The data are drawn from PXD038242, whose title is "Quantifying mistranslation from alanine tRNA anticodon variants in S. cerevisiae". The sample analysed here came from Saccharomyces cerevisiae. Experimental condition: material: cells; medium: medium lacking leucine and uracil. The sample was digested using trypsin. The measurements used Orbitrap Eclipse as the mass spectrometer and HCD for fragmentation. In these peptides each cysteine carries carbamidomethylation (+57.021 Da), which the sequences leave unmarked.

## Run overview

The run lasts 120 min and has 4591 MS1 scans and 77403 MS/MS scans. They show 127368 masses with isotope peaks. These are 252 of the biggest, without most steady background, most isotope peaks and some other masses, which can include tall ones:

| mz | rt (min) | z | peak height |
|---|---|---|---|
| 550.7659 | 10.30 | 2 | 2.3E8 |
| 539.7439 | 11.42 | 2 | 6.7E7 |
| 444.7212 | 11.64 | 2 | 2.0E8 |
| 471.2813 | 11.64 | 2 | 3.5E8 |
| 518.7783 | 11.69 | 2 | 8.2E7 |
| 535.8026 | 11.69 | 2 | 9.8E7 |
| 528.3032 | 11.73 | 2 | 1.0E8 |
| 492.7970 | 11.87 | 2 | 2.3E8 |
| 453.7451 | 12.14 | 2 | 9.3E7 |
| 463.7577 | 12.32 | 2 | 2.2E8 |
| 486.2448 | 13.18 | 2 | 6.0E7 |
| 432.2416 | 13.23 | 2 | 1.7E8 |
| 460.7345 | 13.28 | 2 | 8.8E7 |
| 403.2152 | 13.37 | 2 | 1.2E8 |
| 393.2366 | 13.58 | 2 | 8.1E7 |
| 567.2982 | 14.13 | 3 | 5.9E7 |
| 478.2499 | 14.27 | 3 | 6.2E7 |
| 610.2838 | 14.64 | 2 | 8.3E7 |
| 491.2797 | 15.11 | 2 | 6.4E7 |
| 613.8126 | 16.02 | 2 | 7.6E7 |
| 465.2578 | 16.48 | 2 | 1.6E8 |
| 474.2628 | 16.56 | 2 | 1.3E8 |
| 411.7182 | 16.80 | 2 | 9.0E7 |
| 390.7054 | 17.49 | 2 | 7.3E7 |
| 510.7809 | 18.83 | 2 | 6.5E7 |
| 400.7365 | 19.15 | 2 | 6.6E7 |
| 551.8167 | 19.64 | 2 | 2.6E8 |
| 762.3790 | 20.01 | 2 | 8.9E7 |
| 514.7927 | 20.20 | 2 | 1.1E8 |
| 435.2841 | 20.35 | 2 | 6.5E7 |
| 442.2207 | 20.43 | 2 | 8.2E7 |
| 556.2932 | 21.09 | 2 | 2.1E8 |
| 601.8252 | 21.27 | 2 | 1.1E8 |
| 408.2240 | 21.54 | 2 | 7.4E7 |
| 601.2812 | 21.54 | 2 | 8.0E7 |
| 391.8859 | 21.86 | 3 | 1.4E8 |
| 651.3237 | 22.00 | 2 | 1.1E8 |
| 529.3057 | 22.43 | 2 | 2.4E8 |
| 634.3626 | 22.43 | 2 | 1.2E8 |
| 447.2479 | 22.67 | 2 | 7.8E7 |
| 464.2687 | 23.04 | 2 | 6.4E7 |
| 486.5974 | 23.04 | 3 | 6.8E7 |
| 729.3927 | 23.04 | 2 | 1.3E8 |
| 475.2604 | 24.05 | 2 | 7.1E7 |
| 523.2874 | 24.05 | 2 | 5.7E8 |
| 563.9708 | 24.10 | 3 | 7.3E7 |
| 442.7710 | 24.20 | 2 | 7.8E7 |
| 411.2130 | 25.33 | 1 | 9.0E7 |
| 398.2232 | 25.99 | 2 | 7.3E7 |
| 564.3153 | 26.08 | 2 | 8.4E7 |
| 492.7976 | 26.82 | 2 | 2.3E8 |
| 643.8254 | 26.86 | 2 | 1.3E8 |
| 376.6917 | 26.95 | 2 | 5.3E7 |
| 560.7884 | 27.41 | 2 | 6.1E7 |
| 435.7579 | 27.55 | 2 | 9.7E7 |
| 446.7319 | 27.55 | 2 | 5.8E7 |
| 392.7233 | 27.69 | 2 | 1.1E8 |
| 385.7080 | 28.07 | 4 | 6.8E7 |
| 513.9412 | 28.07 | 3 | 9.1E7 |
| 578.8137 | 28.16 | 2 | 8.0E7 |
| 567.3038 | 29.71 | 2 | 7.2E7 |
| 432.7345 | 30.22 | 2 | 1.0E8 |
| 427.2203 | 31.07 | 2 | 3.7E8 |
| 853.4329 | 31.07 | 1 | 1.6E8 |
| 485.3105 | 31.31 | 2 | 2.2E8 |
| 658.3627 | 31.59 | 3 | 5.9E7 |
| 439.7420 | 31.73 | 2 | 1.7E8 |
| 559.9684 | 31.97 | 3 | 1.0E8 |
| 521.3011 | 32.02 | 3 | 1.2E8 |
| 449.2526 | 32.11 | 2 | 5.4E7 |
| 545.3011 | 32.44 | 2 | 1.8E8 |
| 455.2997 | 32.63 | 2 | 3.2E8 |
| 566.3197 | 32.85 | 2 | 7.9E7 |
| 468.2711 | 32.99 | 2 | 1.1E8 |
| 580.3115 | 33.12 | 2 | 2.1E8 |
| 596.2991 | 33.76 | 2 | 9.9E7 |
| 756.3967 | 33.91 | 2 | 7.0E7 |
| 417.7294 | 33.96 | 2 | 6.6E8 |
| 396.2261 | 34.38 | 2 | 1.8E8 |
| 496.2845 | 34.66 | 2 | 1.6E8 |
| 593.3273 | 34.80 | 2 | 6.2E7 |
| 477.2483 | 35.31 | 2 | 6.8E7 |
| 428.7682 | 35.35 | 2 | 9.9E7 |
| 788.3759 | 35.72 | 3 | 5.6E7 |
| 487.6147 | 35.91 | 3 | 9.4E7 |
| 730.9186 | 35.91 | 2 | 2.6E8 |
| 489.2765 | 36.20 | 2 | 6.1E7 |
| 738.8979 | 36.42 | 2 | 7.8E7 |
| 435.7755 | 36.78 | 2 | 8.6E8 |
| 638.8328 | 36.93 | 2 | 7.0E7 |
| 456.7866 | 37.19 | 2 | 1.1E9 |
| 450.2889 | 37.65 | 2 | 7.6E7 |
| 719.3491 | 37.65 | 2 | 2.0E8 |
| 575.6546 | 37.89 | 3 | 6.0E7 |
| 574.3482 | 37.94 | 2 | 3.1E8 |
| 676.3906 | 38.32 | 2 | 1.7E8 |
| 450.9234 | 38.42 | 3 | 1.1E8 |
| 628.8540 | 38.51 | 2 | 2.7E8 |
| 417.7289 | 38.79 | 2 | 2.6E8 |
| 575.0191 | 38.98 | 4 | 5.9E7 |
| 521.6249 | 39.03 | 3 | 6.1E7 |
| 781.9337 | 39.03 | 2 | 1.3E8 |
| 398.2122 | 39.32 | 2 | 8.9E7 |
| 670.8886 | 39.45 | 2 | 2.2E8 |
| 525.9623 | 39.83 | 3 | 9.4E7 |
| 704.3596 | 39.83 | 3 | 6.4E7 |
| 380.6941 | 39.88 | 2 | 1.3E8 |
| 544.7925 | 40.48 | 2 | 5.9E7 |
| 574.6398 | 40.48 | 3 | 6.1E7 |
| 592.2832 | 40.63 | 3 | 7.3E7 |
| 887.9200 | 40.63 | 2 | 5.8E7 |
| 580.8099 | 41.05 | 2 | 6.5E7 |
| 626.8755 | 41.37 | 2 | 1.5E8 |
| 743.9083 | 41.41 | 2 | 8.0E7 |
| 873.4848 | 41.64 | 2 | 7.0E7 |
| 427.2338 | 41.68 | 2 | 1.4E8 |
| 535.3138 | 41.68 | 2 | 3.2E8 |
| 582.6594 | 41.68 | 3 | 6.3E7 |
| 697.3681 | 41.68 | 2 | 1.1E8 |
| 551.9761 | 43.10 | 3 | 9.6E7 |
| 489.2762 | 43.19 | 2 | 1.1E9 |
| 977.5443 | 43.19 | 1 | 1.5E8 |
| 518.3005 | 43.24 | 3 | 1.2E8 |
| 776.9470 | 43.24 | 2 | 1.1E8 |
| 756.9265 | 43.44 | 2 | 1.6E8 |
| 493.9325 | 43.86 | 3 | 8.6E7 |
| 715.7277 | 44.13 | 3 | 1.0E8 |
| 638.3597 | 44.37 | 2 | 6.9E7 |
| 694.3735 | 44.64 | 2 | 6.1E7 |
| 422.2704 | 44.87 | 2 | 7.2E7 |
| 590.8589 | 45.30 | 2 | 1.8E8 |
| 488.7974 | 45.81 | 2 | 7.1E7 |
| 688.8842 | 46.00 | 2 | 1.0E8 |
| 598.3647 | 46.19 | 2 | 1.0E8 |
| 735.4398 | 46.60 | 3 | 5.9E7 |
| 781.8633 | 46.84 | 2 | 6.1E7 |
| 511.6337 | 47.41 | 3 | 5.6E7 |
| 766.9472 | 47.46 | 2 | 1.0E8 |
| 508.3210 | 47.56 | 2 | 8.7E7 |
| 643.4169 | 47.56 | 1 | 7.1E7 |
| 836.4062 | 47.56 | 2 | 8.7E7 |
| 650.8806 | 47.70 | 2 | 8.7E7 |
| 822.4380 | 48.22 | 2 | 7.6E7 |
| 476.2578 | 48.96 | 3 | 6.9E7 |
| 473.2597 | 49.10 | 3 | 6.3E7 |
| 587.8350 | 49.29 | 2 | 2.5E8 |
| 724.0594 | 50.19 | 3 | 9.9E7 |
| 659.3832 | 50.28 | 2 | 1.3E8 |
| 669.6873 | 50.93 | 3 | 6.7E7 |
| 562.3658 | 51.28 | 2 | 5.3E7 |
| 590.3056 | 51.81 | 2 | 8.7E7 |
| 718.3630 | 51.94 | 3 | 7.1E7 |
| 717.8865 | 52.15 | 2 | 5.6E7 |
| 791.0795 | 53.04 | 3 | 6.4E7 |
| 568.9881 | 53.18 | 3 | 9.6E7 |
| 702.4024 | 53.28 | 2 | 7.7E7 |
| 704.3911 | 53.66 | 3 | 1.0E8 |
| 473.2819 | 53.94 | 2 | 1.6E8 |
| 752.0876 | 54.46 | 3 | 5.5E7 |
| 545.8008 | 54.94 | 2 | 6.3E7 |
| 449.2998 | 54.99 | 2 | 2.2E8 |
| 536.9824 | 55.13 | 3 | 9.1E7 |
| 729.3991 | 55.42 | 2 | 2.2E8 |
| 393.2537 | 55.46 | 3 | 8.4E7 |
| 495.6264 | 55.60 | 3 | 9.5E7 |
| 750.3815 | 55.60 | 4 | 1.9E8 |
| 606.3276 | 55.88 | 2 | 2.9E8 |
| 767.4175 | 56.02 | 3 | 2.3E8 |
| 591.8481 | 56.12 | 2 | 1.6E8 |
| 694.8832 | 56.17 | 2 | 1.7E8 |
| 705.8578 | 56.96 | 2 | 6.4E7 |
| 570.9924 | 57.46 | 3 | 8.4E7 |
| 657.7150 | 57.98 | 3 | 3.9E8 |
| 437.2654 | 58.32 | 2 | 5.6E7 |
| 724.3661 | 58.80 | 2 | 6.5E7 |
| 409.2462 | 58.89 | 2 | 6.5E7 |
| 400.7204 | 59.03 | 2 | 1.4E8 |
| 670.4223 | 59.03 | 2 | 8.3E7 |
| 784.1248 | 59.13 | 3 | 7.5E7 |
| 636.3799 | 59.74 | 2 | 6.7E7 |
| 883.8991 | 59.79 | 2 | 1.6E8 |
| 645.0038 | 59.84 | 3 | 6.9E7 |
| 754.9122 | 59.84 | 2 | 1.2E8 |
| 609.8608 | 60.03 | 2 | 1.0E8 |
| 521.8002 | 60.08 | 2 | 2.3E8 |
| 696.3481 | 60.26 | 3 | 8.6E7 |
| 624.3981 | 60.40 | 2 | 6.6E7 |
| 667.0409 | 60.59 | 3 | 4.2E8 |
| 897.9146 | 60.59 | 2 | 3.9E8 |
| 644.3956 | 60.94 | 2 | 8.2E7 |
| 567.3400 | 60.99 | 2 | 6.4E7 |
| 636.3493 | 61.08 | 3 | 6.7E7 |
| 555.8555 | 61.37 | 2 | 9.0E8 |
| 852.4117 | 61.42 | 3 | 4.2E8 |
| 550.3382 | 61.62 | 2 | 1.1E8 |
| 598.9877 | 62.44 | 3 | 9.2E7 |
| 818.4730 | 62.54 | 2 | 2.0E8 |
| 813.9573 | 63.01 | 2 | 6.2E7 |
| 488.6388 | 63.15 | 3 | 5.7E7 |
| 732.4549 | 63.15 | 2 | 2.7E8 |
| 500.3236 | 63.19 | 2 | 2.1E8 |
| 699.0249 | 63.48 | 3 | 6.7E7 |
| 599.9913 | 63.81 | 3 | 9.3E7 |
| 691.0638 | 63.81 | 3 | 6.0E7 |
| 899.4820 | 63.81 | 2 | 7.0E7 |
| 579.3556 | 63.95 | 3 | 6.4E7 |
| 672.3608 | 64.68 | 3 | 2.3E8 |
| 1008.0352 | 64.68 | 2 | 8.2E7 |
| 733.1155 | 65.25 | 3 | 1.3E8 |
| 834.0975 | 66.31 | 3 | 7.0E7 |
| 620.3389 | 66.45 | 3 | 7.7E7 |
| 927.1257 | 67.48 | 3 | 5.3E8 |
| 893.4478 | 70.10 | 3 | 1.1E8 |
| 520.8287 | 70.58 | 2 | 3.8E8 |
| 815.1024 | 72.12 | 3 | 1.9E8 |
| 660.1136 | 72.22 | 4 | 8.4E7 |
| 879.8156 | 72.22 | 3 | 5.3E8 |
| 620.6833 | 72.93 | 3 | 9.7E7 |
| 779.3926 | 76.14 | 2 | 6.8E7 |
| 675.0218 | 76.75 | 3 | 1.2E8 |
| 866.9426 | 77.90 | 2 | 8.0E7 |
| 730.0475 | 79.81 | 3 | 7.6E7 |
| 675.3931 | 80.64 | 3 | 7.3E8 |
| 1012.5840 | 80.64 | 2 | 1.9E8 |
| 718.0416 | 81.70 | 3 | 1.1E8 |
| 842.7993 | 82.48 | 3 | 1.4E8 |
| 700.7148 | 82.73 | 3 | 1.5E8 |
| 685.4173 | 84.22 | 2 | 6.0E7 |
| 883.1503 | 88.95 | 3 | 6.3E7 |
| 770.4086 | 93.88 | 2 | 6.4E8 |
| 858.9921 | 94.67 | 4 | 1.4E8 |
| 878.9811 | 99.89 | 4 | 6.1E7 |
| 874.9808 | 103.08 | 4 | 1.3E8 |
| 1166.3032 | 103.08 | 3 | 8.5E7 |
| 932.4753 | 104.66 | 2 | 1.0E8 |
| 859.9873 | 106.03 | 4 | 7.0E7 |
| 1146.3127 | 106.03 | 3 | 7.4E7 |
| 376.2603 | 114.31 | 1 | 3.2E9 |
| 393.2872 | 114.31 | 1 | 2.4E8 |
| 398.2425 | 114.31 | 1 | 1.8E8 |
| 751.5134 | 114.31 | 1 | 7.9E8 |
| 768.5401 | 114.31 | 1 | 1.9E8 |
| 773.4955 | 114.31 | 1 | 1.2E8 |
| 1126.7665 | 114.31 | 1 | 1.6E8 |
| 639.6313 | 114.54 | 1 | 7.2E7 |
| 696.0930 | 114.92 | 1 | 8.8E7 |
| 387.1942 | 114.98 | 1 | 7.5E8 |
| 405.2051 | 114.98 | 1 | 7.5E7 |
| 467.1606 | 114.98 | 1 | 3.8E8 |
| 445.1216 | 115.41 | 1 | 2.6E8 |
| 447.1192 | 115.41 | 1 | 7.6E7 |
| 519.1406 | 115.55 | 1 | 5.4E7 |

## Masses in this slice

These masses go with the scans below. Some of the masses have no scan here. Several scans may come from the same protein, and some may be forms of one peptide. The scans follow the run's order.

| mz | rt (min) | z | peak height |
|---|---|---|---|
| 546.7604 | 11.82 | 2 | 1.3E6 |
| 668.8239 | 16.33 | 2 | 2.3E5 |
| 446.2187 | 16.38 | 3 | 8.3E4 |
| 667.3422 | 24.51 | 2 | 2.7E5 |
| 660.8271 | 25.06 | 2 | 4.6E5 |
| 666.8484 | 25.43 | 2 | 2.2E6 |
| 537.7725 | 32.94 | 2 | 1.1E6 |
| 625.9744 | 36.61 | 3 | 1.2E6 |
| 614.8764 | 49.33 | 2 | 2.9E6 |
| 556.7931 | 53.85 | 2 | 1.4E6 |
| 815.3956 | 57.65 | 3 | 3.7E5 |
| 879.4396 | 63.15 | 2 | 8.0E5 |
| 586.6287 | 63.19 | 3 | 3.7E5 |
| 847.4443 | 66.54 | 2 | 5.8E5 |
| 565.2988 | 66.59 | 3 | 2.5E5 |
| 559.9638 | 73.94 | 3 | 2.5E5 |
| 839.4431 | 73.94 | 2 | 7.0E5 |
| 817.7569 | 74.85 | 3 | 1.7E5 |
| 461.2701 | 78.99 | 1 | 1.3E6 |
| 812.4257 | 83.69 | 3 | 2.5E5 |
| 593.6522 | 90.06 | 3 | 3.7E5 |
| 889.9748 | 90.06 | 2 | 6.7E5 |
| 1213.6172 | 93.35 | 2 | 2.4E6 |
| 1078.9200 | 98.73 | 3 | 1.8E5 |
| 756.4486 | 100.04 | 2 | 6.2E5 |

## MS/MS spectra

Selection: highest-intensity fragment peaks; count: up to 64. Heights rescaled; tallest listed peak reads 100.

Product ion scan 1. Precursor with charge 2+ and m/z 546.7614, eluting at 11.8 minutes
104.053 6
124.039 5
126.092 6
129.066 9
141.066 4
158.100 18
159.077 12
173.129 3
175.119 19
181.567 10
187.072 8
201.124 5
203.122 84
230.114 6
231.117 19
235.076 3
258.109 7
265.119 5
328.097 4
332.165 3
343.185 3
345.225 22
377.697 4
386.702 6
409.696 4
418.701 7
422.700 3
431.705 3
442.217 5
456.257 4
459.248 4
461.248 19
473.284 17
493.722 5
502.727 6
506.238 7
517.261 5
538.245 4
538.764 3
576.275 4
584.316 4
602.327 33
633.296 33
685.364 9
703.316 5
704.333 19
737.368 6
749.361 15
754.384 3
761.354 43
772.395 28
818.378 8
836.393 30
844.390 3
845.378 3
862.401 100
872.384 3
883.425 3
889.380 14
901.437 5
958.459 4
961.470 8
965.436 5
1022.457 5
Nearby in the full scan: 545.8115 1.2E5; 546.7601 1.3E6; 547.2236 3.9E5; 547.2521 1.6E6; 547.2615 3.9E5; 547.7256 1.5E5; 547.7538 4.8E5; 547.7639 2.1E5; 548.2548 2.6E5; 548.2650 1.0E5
Ions assigned: y1 (175.119), y4 (461.248), y5 (576.275), y6 (633.296), y7 (704.333), y8 (761.354), y9 (862.401), y9(2+) (431.705), y10 (961.470), b2 (231.117), b3 (332.165), y9-H2O (844.390), y9-NH3 (845.378), y9-H2O(2+) (422.700), b5-H2O (442.217), a2 (203.122), prec-NH3(2+) (538.245), int. GA (129.066), int. TG-H2O (141.066), int. TG (159.077), int. VT-CO (173.129), int. VT (201.124), int. TGA (230.114), immonium M (104.053)
Leading candidate: MVTGAGDNTAR [0.99]

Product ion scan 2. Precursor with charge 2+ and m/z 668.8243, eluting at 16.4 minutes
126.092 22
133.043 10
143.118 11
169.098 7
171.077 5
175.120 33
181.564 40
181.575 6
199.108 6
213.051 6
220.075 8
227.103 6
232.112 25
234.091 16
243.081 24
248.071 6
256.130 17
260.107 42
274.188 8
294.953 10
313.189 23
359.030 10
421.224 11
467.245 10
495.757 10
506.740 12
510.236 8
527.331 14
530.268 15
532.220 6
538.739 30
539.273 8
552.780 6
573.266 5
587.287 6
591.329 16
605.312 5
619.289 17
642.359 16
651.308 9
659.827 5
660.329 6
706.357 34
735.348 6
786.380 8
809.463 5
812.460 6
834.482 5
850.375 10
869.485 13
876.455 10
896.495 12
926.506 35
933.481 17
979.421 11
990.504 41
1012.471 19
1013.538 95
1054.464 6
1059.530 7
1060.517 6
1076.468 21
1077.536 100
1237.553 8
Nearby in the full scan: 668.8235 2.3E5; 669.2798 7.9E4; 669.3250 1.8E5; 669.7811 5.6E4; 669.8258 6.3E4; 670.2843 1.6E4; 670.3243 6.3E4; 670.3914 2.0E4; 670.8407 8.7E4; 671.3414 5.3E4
Ions assigned: y1 (175.120), y2 (274.188), y3 (421.224), y4 (591.329), y5 (706.357), y6 (876.455), y7 (933.481), y7(2+) (467.245), y8 (990.504), y8(2+) (495.757), y9 (1077.536), y9(2+) (539.273), y10(2+) (619.289), b2 (260.107), y4-CH4SO (527.331), y5-CH4SO (642.359), y6-CH4SO (812.460), y7-CH4SO (869.485), y8-CH4SO (926.506), y9-CH4SO (1013.538), y9-H2O (1059.530), y9-NH3 (1060.517), y9-H2O(2+) (530.268), y10-CH4SO(2+) (587.287), a2 (232.112), int. CS-CO (220.075), int. CS (248.071), immonium K(ac)-NH3 (126.092), immonium C(cam) (133.043), immonium K(ac) (143.118)
Leading candidate: VCSGGK(+42.01)DK(+42.01)M(+15.99)VR [0.85]

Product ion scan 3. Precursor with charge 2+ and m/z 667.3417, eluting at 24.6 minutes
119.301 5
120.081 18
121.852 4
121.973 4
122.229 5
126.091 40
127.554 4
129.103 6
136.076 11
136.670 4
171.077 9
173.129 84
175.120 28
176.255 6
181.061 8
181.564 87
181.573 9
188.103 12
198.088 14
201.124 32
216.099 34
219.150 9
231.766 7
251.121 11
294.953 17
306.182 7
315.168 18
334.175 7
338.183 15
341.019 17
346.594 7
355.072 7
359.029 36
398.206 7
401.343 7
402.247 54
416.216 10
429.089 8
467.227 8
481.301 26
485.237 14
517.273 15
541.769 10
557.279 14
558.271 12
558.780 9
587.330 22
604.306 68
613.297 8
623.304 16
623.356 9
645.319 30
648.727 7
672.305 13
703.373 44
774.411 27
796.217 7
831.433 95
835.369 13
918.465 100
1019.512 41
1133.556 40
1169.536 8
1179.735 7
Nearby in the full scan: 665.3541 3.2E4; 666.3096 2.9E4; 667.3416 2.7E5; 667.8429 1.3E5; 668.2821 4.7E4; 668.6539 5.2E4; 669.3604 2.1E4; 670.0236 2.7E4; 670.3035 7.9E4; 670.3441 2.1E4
Ions assigned: y1 (175.120), y3 (402.247), y4 (517.273), y5 (604.306), y6 (703.373), y7 (774.411), y8 (831.433), y9 (918.465), y10 (1019.512), y11 (1133.556), b2 (201.124), b3 (315.168), b4 (416.216), y11-H2O(2+) (558.271), b4-H2O (398.206), b5-H2O (485.237), b7-H2O (613.297), a2 (173.129), int. NT-CO (188.103), int. NT-H2O (198.088), int. NT (216.099)
Leading candidate: SINTSGAVSN(+0.98)NIR [0.98]

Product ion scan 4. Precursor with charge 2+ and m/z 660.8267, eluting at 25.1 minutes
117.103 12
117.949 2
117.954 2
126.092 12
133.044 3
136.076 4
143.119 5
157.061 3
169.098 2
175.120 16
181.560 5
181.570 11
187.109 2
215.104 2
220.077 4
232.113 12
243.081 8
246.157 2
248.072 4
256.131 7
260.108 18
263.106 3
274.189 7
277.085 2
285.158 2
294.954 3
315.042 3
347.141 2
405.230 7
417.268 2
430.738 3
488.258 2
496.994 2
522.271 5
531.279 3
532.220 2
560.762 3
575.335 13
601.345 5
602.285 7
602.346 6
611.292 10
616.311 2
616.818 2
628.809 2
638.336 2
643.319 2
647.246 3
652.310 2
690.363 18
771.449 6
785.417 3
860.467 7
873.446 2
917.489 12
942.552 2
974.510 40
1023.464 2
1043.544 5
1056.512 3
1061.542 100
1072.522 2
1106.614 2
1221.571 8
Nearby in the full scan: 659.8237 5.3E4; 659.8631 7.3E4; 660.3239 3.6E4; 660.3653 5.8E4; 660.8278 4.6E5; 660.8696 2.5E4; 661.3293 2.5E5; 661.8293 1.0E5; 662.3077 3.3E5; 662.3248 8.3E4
Compared with scan 2, the neutral mass is about 16.00 Da lighter. The peaks in common include scan 2's b2, y1 and y2. Shifted by that mass: scan 2's y3 to 405.230, y4 to 575.335, y5 to 690.363, y6 to 860.467, y7 to 917.489.
Ions assigned: y1 (175.120), y2 (274.189), y3 (405.230), y4 (575.335), y5 (690.363), y6 (860.467), y6(2+) (430.738), y7 (917.489), y8 (974.510), y9 (1061.542), y9(2+) (531.279), y10 (1221.571), y10(2+) (611.292), b2 (260.108), b3 (347.141), y9-H2O (1043.544), y9-H2O(2+) (522.271), y10-H2O(2+) (602.285), a2 (232.113), prec-NH3(2+) (652.310), int. CS-CO (220.077), int. CS (248.072), int. GGK(+42.01) (285.158), immonium K(ac)-NH3 (126.092), immonium C(cam) (133.044), immonium K(ac) (143.119)
Leading candidate: VCSGGK(+42.01)DK(+42.01)MVR [0.90]

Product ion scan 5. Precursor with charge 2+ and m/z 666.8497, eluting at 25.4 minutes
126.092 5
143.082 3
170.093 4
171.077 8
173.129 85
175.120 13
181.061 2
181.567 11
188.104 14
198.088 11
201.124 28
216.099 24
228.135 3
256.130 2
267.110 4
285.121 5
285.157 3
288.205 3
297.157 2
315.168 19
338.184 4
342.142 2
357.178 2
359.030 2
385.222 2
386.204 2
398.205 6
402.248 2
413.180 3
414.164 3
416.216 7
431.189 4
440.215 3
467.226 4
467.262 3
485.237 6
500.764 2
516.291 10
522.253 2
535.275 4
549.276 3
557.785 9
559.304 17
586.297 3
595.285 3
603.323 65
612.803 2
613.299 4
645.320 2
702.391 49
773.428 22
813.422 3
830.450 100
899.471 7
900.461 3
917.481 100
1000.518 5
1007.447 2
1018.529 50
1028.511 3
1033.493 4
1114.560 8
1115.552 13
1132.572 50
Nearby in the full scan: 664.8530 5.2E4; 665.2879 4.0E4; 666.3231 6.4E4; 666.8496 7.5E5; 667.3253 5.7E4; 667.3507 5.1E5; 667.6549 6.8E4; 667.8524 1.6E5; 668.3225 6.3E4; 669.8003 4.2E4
Relative to scan 3, this peptide measures about 0.98 Da lighter. The peaks in common include scan 3's b2, b3, b4, y1 and y3. Moved by the same mass: that scan's y4 to 516.291, y5 to 603.323, y6 to 702.391, y7 to 773.428, y8 to 830.450.
Ions assigned: y1 (175.120), y2 (288.205), y3 (402.248), y4 (516.291), y5 (603.323), y6 (702.391), y7 (773.428), y8 (830.450), y9 (917.481), y10 (1018.529), y11 (1132.572), b2 (201.124), b3 (315.168), b4 (416.216), y3-NH3 (385.222), y5-NH3 (586.297), y8-NH3 (813.422), y9-H2O (899.471), y9-NH3 (900.461), y10-H2O (1000.518), y10-H2O(2+) (500.764), y11-H2O (1114.560), y11-NH3 (1115.552), y11-H2O(2+) (557.785), b3-H2O (297.157), b4-H2O (398.205), b5-H2O (485.237), b7-H2O (613.299), a2 (173.129), int. NT-CO (188.104), int. NT-H2O (198.088), int. NT (216.099), int. IN (228.135)
Leading candidate: SINTSGAVSNNIR [0.99]

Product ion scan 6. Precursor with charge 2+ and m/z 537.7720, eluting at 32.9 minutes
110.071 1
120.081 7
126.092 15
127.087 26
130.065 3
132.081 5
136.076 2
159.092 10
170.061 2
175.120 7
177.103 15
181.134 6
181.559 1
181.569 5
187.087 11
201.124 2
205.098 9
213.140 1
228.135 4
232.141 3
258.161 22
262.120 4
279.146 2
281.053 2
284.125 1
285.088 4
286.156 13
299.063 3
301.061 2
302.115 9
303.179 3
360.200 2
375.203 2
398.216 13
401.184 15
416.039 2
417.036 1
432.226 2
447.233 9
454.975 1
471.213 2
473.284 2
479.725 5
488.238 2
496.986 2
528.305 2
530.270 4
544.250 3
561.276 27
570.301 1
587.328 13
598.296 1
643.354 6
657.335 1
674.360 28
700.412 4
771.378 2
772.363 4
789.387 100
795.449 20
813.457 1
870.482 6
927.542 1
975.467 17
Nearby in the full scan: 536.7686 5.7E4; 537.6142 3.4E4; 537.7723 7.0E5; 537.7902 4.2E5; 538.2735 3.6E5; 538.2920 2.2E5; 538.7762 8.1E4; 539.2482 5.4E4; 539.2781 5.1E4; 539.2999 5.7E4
Ions assigned: y1 (175.120), y2 (232.141), y3 (360.200), y4 (447.233), y5 (561.276), y6 (674.360), y7 (789.387), y8 (975.467), y8(2+) (488.238), b2 (286.156), b3 (401.184), y5-NH3 (544.250), y6-NH3 (657.335), y7-H2O (771.378), y7-NH3 (772.363), y8-NH3(2+) (479.725), a2 (258.161), int. IN (228.135), int. WD (302.115), immonium W (159.092)
Leading candidate: VWDINSQGR [0.99]

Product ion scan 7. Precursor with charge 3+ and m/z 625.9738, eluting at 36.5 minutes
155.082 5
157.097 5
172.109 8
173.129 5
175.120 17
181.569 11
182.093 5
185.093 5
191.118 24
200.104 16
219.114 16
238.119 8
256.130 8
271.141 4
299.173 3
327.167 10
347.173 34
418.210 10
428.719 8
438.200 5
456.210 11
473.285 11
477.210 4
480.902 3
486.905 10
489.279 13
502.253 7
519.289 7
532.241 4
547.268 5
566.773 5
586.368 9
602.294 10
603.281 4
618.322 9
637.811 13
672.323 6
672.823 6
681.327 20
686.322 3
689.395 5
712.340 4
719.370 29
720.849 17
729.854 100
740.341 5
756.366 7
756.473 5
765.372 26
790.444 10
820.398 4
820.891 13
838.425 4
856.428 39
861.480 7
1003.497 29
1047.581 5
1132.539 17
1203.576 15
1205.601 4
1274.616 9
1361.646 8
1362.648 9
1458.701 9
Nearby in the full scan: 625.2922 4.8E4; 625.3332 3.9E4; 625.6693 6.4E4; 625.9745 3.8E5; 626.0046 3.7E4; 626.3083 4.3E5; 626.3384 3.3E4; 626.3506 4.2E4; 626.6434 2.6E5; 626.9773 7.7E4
Ions assigned: no assignments
Leading candidate: unknown

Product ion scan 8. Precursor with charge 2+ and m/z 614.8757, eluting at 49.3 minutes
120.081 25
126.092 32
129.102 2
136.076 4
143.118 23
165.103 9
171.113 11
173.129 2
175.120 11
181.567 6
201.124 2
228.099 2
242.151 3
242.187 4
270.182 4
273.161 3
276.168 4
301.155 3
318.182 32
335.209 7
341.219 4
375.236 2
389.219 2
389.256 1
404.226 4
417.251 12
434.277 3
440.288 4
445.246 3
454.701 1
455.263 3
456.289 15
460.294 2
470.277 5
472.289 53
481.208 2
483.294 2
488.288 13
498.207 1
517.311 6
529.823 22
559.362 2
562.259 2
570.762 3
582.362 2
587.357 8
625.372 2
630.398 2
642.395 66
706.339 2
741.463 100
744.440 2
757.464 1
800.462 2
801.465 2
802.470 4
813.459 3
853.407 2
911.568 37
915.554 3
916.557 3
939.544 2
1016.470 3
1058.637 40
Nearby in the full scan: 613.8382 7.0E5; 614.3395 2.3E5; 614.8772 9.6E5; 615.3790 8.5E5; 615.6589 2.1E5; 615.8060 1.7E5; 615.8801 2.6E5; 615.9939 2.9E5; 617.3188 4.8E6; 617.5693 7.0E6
Ions assigned: y1 (175.120), y2 (276.168), y3 (375.236), y4 (472.289), y5 (642.395), y6 (741.463), y7 (911.568), y7(2+) (456.289), y8 (1058.637), y8(2+) (529.823), b2 (171.113), b3 (318.182), b4 (488.288), b5 (587.357), b6 (757.464), y4-NH3 (455.263), y5-NH3 (625.372), b4-H2O (470.277), a2 (143.118), a4 (460.294), a5 (559.362), int. VT-CO (173.129), int. VT (201.124), int. K(+42.01)V-CO (242.187), int. K(+42.01)V (270.182), int. VFK(+42.01) (417.251), int. K(+42.01)VK(+42.01) (440.288), immonium F (120.081), immonium K(ac)-NH3 (126.092)
Leading candidate: AVFK(+42.01)VK(+42.01)PVTR [0.90]

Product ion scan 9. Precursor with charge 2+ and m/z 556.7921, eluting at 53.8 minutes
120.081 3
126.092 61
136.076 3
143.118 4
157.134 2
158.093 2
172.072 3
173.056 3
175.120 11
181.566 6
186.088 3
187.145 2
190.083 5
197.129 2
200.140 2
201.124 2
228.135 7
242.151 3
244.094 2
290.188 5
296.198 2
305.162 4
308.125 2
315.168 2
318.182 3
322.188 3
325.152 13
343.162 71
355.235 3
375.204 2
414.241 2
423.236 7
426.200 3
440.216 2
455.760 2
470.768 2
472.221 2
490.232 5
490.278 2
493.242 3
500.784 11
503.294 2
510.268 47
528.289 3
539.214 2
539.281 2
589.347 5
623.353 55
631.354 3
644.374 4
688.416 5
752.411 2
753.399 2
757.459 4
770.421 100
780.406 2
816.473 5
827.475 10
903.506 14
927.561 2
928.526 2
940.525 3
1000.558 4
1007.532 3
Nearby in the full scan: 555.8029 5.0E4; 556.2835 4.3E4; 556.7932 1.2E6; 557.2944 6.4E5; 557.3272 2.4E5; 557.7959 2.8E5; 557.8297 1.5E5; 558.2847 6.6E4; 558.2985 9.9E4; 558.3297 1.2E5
Ions assigned: y1 (175.120), y2 (322.188), y3 (423.236), y4 (510.268), y5 (623.353), y6 (770.421), y7 (940.525), y7(2+) (470.768), b2 (173.056), b3 (343.162), b4 (490.232), y1-NH3 (158.093), y2-NH3 (305.162), y4-NH3 (493.242), y6-H2O (752.411), y6-NH3 (753.399), y8-H2O(2+) (490.278), b3-H2O (325.152), b4-H2O (472.221), a3 (315.168), int. GK(+42.01)-CO (200.140), int. IS (201.124), int. GK(+42.01) (228.135), int. K(+42.01)F-CO (290.188), int. K(+42.01)F (318.182), int. GK(+42.01)F (375.204), immonium F (120.081), immonium K(ac)-NH3 (126.092), immonium K(ac) (143.118)
Leading candidate: DGK(+42.01)FISTFR [0.99]

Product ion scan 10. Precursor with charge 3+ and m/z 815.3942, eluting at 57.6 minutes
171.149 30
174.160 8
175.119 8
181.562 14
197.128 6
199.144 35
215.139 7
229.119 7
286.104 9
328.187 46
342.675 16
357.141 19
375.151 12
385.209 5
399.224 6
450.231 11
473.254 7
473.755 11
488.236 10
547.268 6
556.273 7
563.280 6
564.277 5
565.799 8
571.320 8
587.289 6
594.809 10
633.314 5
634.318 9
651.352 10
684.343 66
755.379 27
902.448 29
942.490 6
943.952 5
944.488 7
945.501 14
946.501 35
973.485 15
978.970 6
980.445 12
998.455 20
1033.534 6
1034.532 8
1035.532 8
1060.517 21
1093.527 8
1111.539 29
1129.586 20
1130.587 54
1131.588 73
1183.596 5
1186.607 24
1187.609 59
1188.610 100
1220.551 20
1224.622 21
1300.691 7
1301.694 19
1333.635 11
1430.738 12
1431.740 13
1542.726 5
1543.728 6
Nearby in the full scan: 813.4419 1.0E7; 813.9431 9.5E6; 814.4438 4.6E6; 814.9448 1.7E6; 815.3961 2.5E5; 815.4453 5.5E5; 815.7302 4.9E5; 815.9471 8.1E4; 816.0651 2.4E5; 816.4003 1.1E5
Ions assigned: y1 (175.119), y4 (450.231), y5 (587.289), y6 (684.343), y6(2+) (342.675), y7 (755.379), y8 (902.448), y9 (973.485), y10 (1060.517), y11 (1220.551), y12 (1333.635), y19(2+) (978.970), b4 (375.151), b5 (488.236), b11 (998.455), b12 (1111.539), b12(2+) (556.273), b13 (1224.622), b16 (1542.726), b3-H2O (286.104), b4-H2O (357.141), b11-H2O (980.445), b12-H2O (1093.527), b12-H2O(2+) (547.268), b16 M+1 (1543.728)
Leading candidate: (+42.01)-SSSAIAGHGSTILCSAFAPHTSSR [0.65]

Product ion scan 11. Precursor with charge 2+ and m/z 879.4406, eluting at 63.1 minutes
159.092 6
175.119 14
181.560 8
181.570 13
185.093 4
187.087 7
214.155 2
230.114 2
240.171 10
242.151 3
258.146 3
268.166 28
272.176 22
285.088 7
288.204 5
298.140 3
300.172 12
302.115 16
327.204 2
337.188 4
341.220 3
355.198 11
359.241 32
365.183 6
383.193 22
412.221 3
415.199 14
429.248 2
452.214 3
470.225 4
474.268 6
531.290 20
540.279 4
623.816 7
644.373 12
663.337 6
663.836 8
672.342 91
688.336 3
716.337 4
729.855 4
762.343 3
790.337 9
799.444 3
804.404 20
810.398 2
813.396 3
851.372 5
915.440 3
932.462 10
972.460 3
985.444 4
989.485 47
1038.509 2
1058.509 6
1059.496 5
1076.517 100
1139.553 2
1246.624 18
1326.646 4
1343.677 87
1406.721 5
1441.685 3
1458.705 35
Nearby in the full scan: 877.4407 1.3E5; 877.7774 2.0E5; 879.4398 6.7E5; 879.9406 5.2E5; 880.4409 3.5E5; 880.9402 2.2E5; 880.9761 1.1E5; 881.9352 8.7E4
Ions assigned: y1 (175.119), y2 (288.204), y3 (359.241), y4 (474.268), y5 (531.290), y6 (644.373), y7 (804.404), y8 (932.462), y9 (989.485), y10 (1076.517), y11 (1246.624), y11(2+) (623.816), y12 (1343.677), y12(2+) (672.342), y13 (1458.705), y13(2+) (729.855), b2 (300.172), b3 (415.199), y8-NH3 (915.440), y9-NH3 (972.460), y10-H2O (1058.509), y10-NH3 (1059.496), y12-NH3 (1326.646), y12-H2O(2+) (663.337), y13-NH3 (1441.685), a2 (272.176), int. PK(+42.01)-CO (240.171), int. K(+42.01)S (258.146), int. PK(+42.01) (268.166), int. WD (302.115), int. PK(+42.01)S-H2O (337.188), int. PK(+42.01)S (355.198), int. DPK(+42.01) (383.193), int. PK(+42.01)SG (412.221), int. DPK(+42.01)S (470.225), int. PK(+42.01)SGQ (540.279), immonium W (159.092), y12-H2O(2+) M+1 (663.836)
Leading candidate: LWDPK(+42.01)SGQCLGDALR [0.99]

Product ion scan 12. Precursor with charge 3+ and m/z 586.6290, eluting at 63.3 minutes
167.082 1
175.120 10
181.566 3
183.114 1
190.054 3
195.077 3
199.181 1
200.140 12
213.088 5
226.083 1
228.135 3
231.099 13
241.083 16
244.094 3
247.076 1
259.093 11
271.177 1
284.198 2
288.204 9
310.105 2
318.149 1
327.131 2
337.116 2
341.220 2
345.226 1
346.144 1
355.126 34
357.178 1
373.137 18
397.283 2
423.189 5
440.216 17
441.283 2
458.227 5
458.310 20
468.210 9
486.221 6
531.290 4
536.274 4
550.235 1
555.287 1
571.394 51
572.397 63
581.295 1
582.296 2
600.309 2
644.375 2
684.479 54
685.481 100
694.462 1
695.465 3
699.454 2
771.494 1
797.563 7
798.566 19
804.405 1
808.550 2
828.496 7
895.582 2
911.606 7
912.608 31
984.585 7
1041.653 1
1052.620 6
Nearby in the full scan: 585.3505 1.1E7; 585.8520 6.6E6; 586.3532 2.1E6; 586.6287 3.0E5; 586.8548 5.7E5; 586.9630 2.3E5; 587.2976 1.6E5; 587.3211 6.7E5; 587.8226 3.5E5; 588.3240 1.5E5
The same neutral mass as scan 11, at another charge and at about the same time. The peaks in common include that scan's y1, y2, y5, y6 and y7.
Ions assigned: y1 (175.120), y2 (288.204), y5 (531.290), y6 (644.375), y7 (804.405), y2-NH3 (271.177), y8-NH3(2+) (458.227)
Leading candidate: LWDPK(+42.01)SGQCLGDALR [0.70] / (+42.01)-LWDPKSGQCLGDALR [0.20]

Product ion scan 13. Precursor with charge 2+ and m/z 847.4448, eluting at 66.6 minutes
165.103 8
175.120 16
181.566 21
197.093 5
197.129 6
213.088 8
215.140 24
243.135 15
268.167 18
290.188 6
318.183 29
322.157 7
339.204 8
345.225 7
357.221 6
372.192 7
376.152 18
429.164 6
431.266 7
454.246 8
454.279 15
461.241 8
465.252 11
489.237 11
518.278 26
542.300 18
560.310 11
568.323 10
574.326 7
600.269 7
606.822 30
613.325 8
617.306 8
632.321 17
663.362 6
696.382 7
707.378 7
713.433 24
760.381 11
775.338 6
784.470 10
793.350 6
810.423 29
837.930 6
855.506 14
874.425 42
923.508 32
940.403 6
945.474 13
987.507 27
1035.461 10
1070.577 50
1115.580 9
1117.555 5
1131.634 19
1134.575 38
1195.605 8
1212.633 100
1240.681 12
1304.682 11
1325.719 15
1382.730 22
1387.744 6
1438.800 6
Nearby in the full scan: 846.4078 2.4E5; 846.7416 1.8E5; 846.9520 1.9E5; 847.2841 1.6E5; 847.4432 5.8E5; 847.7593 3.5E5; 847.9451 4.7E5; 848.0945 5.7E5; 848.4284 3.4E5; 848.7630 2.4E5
Ions assigned: y1 (175.120), y2 (322.157), y4 (518.278), y5 (632.321), y6 (760.381), y7 (874.425), y8 (987.507), y9 (1134.575), y10 (1304.682), b2 (243.135), b4 (560.310), b5 (707.378), y4-CH4SO (454.279), y5-CH4SO (568.323), y6-CH4SO (696.382), y7-CH4SO (810.423), y8-CH4SO (923.508), y9-CH4SO (1070.577), y9-NH3 (1117.555), y10-CH4SO (1240.681), b3-H2O (372.192), b4-H2O (542.300), a2 (215.140), int. IFK(+42.01) (431.266), int. FK(+42.01)F (465.252)
Leading candidate: EIFK(+42.01)FINQNPVM(+15.99)R [0.99]

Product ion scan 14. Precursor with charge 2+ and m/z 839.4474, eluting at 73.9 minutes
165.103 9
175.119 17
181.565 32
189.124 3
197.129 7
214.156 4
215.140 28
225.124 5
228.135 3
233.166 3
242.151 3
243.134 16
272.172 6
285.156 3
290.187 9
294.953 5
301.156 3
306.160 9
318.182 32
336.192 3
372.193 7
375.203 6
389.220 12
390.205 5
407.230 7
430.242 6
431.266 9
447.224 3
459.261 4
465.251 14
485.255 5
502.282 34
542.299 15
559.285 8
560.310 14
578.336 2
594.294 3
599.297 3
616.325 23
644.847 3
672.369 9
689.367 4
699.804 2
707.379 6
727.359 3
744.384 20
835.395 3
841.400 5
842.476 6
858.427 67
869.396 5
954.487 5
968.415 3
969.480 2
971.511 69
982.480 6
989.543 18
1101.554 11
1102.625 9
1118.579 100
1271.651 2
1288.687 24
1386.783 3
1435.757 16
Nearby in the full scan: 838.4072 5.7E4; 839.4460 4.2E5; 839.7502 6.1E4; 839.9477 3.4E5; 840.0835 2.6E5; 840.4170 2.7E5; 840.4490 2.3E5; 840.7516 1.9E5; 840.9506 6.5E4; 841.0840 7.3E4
Compared with scan 13, this peptide measures about 15.99 Da lighter. Shared peaks include that scan's b2, b4, b5 and y1. Moved by the same mass: that scan's y2 to 306.160, y4 to 502.282, y5 to 616.325, y6 to 744.384, y7 to 858.427.
Ions assigned: y1 (175.119), y2 (306.160), y4 (502.282), y5 (616.325), y6 (744.384), y7 (858.427), y8 (971.511), y9 (1118.579), y10 (1288.687), y10(2+) (644.847), y11 (1435.757), b2 (243.134), b3 (390.205), b4 (560.310), b5 (707.379), y4-NH3 (485.255), y5-NH3 (599.297), y6-NH3 (727.359), y7-NH3 (841.400), y8-NH3 (954.487), y9-NH3 (1101.554), y10-NH3 (1271.651), b2-H2O (225.124), b3-H2O (372.193), b4-H2O (542.299), b5-H2O (689.367), a2 (215.140), int. PV (197.129), int. IN (228.135), int. FK(+42.01)-CO (290.187), int. FK(+42.01) (318.182), int. FIN (375.203), int. IFK(+42.01) (431.266), int. FK(+42.01)F (465.251), int. IFK(+42.01)F (578.336)
Leading candidate: EIFK(+42.01)FINQNPVMR [0.99]

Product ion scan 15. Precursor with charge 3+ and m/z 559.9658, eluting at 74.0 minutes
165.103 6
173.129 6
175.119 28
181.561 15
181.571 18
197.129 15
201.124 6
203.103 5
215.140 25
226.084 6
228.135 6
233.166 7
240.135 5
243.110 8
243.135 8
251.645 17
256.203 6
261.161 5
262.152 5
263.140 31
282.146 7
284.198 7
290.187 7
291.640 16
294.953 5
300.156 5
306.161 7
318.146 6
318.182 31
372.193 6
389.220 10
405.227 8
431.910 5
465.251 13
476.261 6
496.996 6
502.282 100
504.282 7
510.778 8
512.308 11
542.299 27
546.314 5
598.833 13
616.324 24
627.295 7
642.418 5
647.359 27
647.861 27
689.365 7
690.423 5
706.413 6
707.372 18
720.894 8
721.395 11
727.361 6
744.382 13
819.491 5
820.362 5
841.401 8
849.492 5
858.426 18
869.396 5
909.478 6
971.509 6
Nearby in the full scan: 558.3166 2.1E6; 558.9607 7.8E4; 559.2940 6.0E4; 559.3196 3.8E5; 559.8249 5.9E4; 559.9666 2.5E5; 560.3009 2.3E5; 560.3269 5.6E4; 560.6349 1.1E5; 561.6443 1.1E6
The same neutral mass as scan 14, in a different charge state and at about the same time. The peaks in common include scan 14's b5, y1, y2, y4, y5, y6, y7 and y8.
Ions assigned: y1 (175.119), y2 (306.161), y3 (405.227), y4 (502.282), y4(2+) (251.645), y5 (616.324), y6 (744.382), y7 (858.426), y8 (971.509), b2 (243.135), b5 (707.372), y5-NH3(2+) (300.156), y6-NH3 (727.361), y7-NH3 (841.401), b3-H2O (372.193), b4-H2O (542.299), b5-H2O (689.365), a2 (215.140), int. PV (197.129), int. IN (228.135), int. IF-CO (233.166), int. NQ (243.110), int. IF (261.161), int. FK(+42.01)-CO (290.187), int. FK(+42.01) (318.182), int. FK(+42.01)F (465.251)
Leading candidate: EIFK(+42.01)FINQNPVMR [0.99]

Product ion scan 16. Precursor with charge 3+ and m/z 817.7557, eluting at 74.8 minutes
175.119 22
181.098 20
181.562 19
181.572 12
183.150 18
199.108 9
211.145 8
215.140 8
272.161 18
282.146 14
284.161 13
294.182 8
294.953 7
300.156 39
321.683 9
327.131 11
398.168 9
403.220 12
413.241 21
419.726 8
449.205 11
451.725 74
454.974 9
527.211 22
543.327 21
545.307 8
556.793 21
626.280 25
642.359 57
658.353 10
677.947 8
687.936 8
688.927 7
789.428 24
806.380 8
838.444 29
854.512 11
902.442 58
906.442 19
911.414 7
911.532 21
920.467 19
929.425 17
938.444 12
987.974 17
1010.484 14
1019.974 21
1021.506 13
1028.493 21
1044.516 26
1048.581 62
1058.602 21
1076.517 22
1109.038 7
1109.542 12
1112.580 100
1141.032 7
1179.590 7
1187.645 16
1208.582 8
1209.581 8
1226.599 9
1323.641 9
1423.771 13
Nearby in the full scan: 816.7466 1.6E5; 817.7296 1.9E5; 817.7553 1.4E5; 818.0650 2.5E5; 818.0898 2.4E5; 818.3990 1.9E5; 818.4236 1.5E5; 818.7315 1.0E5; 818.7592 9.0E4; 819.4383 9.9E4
Ions assigned: y1 (175.119), y5 (543.327), y6 (658.353), y8 (902.442), y8(2+) (451.725), y10 (1112.580), y10(2+) (556.793), y13 (1423.771), b4 (403.220), b9 (929.425), b10 (1028.493), b12 (1226.599), y8-CH4SO (838.444), y8-CH4SO(2+) (419.726), y10-CH4SO (1048.581), b3-H2O (284.161), b9-H2O (911.414), b10-H2O (1010.484), b12-H2O (1208.582), int. AEV-H2O (282.146), int. AEV (300.156), int. PND (327.131), int. PNDA (398.168), int. TLTP (413.241), int. PNDAE (527.211), int. PNDAEV (626.280), b12-H2O M+1 (1209.581)
Leading candidate: STLTPNDAEVPTIPLPM(+15.99)DGTPLR [0.90]

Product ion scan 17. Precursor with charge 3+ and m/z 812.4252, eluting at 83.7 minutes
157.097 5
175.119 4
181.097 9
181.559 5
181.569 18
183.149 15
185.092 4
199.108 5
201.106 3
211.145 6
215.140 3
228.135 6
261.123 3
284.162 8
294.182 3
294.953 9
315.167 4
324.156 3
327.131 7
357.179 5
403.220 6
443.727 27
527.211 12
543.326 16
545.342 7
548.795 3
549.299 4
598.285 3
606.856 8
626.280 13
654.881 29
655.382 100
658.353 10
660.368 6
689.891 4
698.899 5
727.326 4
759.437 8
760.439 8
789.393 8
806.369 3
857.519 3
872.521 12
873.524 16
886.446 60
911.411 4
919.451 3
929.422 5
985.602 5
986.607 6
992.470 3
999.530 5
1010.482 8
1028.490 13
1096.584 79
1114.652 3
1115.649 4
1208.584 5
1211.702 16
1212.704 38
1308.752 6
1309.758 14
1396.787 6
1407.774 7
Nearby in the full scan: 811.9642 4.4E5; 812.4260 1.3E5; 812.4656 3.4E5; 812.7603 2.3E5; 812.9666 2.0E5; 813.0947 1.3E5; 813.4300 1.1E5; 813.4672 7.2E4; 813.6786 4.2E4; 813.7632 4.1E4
Relative to scan 16, this peptide measures about 15.99 Da lighter. Recurring here: scan 16's b4, b9, b10, y1, y5 and y6. Moved by the same mass, divided by the ion's charge: that scan's y8 to 886.446, y8(2+) to 443.727, y10 to 1096.584, y10(2+) to 548.795, y13 to 1407.774.
Ions assigned: y1 (175.119), y5 (543.326), y6 (658.353), y7 (789.393), y8 (886.446), y8(2+) (443.727), y9 (999.530), y10 (1096.584), y10(2+) (548.795), y13 (1407.774), b4 (403.220), b9 (929.422), b10 (1028.490), b3-H2O (284.162), b9-H2O (911.411), b10-H2O (1010.482), b12-H2O (1208.584), int. PND (327.131), int. PNDAE (527.211), int. PNDAEV (626.280), y10(2+) M+1 (549.299)
Leading candidate: STLTPNDAEVPTIPLPMDGTPLR [0.90]

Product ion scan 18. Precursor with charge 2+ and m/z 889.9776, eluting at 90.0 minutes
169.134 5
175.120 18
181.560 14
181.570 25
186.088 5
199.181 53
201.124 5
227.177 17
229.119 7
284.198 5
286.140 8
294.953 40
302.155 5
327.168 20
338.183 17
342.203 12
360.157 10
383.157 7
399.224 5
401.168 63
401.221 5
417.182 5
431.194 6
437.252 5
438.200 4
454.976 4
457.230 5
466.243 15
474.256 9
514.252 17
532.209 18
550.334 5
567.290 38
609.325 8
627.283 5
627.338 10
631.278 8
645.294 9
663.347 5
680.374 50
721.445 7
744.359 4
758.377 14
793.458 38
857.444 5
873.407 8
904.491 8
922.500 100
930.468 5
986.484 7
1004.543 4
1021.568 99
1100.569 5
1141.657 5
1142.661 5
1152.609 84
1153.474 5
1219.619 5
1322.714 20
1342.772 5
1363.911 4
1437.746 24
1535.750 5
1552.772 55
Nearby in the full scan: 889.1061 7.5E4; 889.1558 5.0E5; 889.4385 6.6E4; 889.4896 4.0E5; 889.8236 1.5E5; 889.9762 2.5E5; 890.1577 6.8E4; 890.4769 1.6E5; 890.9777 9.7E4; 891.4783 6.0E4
Ions assigned: y1 (175.120), y2 (338.183), y3 (466.243), y4 (567.290), y5 (680.374), y6 (793.458), y7 (922.500), y8 (1021.568), y9 (1152.609), y10 (1322.714), y11 (1437.746), y12 (1552.772), b2 (227.177), b3 (342.203), b4 (457.230), b5 (627.338), b6 (758.377), b7 (857.444), b8 (986.484), y5-NH3 (663.347), y7-H2O (904.491), y8-NH3 (1004.543), y12-NH3 (1535.750), b5-H2O (609.325), a2 (199.181), int. ID-CO (201.124), int. ID (229.119), int. DK(+42.01) (286.140), int. K(+42.01)M (302.155), int. MVE (360.157), int. DDK(+42.01) (401.168), int. K(+42.01)MV (401.221), int. DK(+42.01)M (417.182), int. IDDK(+42.01) (514.252), int. DDK(+42.01)M (532.209)
Leading candidate: LIDDK(+42.01)MVEILTQYR [0.99]

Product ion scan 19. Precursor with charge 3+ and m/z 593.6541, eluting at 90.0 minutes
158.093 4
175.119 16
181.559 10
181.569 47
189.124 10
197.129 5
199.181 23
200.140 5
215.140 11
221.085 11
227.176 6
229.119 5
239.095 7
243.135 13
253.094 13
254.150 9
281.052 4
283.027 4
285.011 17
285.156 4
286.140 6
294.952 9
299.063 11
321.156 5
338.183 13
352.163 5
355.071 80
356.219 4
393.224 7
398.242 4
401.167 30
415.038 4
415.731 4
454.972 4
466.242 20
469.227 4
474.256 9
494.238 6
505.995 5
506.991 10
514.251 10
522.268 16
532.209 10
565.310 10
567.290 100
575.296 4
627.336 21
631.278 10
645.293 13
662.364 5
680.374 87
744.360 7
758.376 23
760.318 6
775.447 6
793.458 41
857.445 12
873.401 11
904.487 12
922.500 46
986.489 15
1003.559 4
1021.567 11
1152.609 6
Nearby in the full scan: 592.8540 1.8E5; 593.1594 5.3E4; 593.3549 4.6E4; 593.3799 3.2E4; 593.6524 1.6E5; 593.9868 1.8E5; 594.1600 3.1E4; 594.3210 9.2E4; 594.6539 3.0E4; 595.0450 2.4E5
The same neutral mass as scan 18, at another charge and at about the same time. Shared peaks include that scan's y2, y3, y4, y5, y6, y7, y8 and y9.
Ions assigned: y1 (175.119), y2 (338.183), y3 (466.242), y4 (567.290), y5 (680.374), y6 (793.458), y7 (922.500), y8 (1021.567), y9 (1152.609), b2 (227.176), b5 (627.336), b6 (758.376), b7 (857.445), b8 (986.489), y1-NH3 (158.093), y2-NH3 (321.156), y5-H2O (662.364), y6-H2O (775.447), y7-H2O (904.487), y8-H2O (1003.559), a2 (199.181), int. LT-H2O (197.129), int. LT (215.140), int. ID (229.119), int. EI (243.135), int. DK(+42.01) (286.140), int. EIL (356.219), int. DDK(+42.01) (401.167), int. IDDK(+42.01) (514.251), int. DDK(+42.01)M (532.209)
Leading candidate: LIDDK(+42.01)MVEILTQYR [0.99]

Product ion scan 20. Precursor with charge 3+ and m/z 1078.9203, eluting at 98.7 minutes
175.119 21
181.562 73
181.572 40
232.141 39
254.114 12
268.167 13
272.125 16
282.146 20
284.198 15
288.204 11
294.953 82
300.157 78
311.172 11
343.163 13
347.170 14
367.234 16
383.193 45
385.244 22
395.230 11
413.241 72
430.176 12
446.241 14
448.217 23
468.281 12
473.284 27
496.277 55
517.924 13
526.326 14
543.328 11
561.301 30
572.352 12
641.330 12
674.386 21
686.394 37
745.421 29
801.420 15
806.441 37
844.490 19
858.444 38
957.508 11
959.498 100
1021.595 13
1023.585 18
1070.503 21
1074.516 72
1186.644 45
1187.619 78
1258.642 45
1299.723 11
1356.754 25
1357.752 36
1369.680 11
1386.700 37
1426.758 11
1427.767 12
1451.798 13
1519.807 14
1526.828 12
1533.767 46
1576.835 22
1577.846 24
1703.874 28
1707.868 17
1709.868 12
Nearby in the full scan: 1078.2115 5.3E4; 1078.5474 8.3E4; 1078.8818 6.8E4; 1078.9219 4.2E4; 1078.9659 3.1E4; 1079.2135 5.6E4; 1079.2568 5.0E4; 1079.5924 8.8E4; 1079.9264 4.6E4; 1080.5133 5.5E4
Ions assigned: y1 (175.119), y2 (288.204), y5 (473.284), y6 (572.352), y7 (686.394), y8 (801.420), y9 (858.444), y10 (959.498), y11 (1074.516), y13 (1258.642), y14 (1386.700), y15 (1533.767), y16 (1703.874), b3 (300.157), b4 (413.241), b5 (526.326), b9 (1021.595), y14-NH3 (1369.680), b3-H2O (282.146), b4-H2O (395.230), b8-NH3(2+) (446.241), a4 (385.244), int. PK(+42.01) (268.167), int. IK(+42.01) (284.198), int. PNV (311.172), int. FQA (347.170), int. PK(+42.01)D (383.193), int. IPK(+42.01)D (496.277)
Leading candidate: EVAIIPK(+42.01)DLPNVSIK(+42.01)FQALDTGDNVGGALR [0.90]

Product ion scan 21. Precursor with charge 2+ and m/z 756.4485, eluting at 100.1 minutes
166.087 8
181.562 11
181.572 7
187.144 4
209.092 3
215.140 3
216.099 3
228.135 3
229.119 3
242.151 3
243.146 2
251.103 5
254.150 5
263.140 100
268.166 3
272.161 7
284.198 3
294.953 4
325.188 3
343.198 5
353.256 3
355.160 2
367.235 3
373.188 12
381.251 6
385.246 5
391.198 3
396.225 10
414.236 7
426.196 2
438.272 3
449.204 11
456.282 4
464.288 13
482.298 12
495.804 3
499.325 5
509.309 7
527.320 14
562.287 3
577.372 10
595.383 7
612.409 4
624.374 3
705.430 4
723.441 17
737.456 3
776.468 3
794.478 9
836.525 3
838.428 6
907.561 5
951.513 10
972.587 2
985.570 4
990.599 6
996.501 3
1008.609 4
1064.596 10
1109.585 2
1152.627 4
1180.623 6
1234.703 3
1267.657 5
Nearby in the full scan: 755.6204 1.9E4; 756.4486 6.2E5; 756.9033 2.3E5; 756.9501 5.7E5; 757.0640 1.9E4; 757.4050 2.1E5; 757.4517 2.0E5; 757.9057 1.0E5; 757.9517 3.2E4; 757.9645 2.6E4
Ions assigned: y1 (166.087), y2 (263.140), y3 (391.198), y9 (985.570), b4 (414.236), b5 (527.320), b6 (624.374), b7 (737.456), b8 (794.478), b9 (907.561), b10 (1008.609), y3-H2O (373.188), b4-H2O (396.225), b5-H2O (509.309), b8-H2O (776.468), b10-H2O (990.599), b10-H2O(2+) (495.804), a5 (499.325), int. LT-CO (187.144), int. LT (215.140), int. IQ (242.151), int. TK(+42.01)-H2O (254.150), int. PLG (268.166), int. TK(+42.01) (272.161), int. K(+42.01)L (284.198), int. ATK(+42.01)-H2O (325.188), int. ATK(+42.01) (343.198), int. TK(+42.01)L-H2O (367.235), int. K(+42.01)LP (381.251), int. TK(+42.01)L (385.246), int. ATK(+42.01)L (456.282), int. TK(+42.01)LP (482.298), int. PLGLTI (595.383)
Leading candidate: AATK(+42.01)LPLGLTIQPF [0.98]

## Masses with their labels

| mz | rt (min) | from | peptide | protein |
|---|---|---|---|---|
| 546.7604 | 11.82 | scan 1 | MVTGAGDNTAR | RSA4 |
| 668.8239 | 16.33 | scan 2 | VCSGGK(+42.01)DK(+42.01)M(+15.99)VR | RSA4 |
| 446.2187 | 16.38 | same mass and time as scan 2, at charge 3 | VCSGGK(+42.01)DK(+42.01)M(+15.99)VR | RSA4 |
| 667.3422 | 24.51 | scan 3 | SINTSGAVSN(+0.98)NIR | SFB3 |
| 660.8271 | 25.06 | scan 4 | VCSGGK(+42.01)DK(+42.01)MVR | RSA4 |
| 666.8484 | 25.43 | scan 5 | SINTSGAVSNNIR | SFB3 |
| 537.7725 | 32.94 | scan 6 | VWDINSQGR | RSA4 |
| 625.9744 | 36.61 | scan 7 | unknown | - |
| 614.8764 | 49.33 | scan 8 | AVFK(+42.01)VK(+42.01)PVTR | RSA4 |
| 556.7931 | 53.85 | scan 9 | DGK(+42.01)FISTFR | RSA4 |
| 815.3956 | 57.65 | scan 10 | (+42.01)-SSSAIAGHGSTILCSAFAPHTSSR (uncertain) | RSA4, if the peptide is right |
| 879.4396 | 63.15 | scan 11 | LWDPK(+42.01)SGQCLGDALR | RSA4 |
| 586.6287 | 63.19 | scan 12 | LWDPK(+42.01)SGQCLGDALR (site uncertain) | RSA4 |
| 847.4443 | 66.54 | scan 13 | EIFK(+42.01)FINQNPVM(+15.99)R | SFB3 |
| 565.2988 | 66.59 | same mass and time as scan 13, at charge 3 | EIFK(+42.01)FINQNPVM(+15.99)R | SFB3 |
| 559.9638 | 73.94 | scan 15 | EIFK(+42.01)FINQNPVMR | SFB3 |
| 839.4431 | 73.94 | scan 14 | EIFK(+42.01)FINQNPVMR | SFB3 |
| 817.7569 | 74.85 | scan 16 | STLTPNDAEVPTIPLPM(+15.99)DGTPLR | SFB3 |
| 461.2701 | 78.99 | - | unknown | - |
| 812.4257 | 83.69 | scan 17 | STLTPNDAEVPTIPLPMDGTPLR | SFB3 |
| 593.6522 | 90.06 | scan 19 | LIDDK(+42.01)MVEILTQYR | SFB3 |
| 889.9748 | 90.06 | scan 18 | LIDDK(+42.01)MVEILTQYR | SFB3 |
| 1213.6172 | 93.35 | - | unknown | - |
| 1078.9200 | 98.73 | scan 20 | EVAIIPK(+42.01)DLPNVSIK(+42.01)FQALDTGDNVGGALR | RSA4 |
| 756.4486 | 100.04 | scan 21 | AATK(+42.01)LPLGLTIQPF | SFB3 |

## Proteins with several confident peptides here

- Scans 1, 2, 4, 6, 8, 9, 11, 12 and 20: 7 peptides of Ribosome assembly protein 4 (RSA4, P25382). These scans cover residues 21-50, 125-134, 159-169, 212-226, 303-311, 433-441 and 501-511 of its 515 residues. Scan 10 may belong here too.
- Scans 3, 5, 13, 14, 15, 16, 17, 18, 19 and 21: 5 peptides of SED5-binding protein 3 (SFB3, P38810). These scans cover residues 183-219, 613-638 and 659-672 of its 929 residues.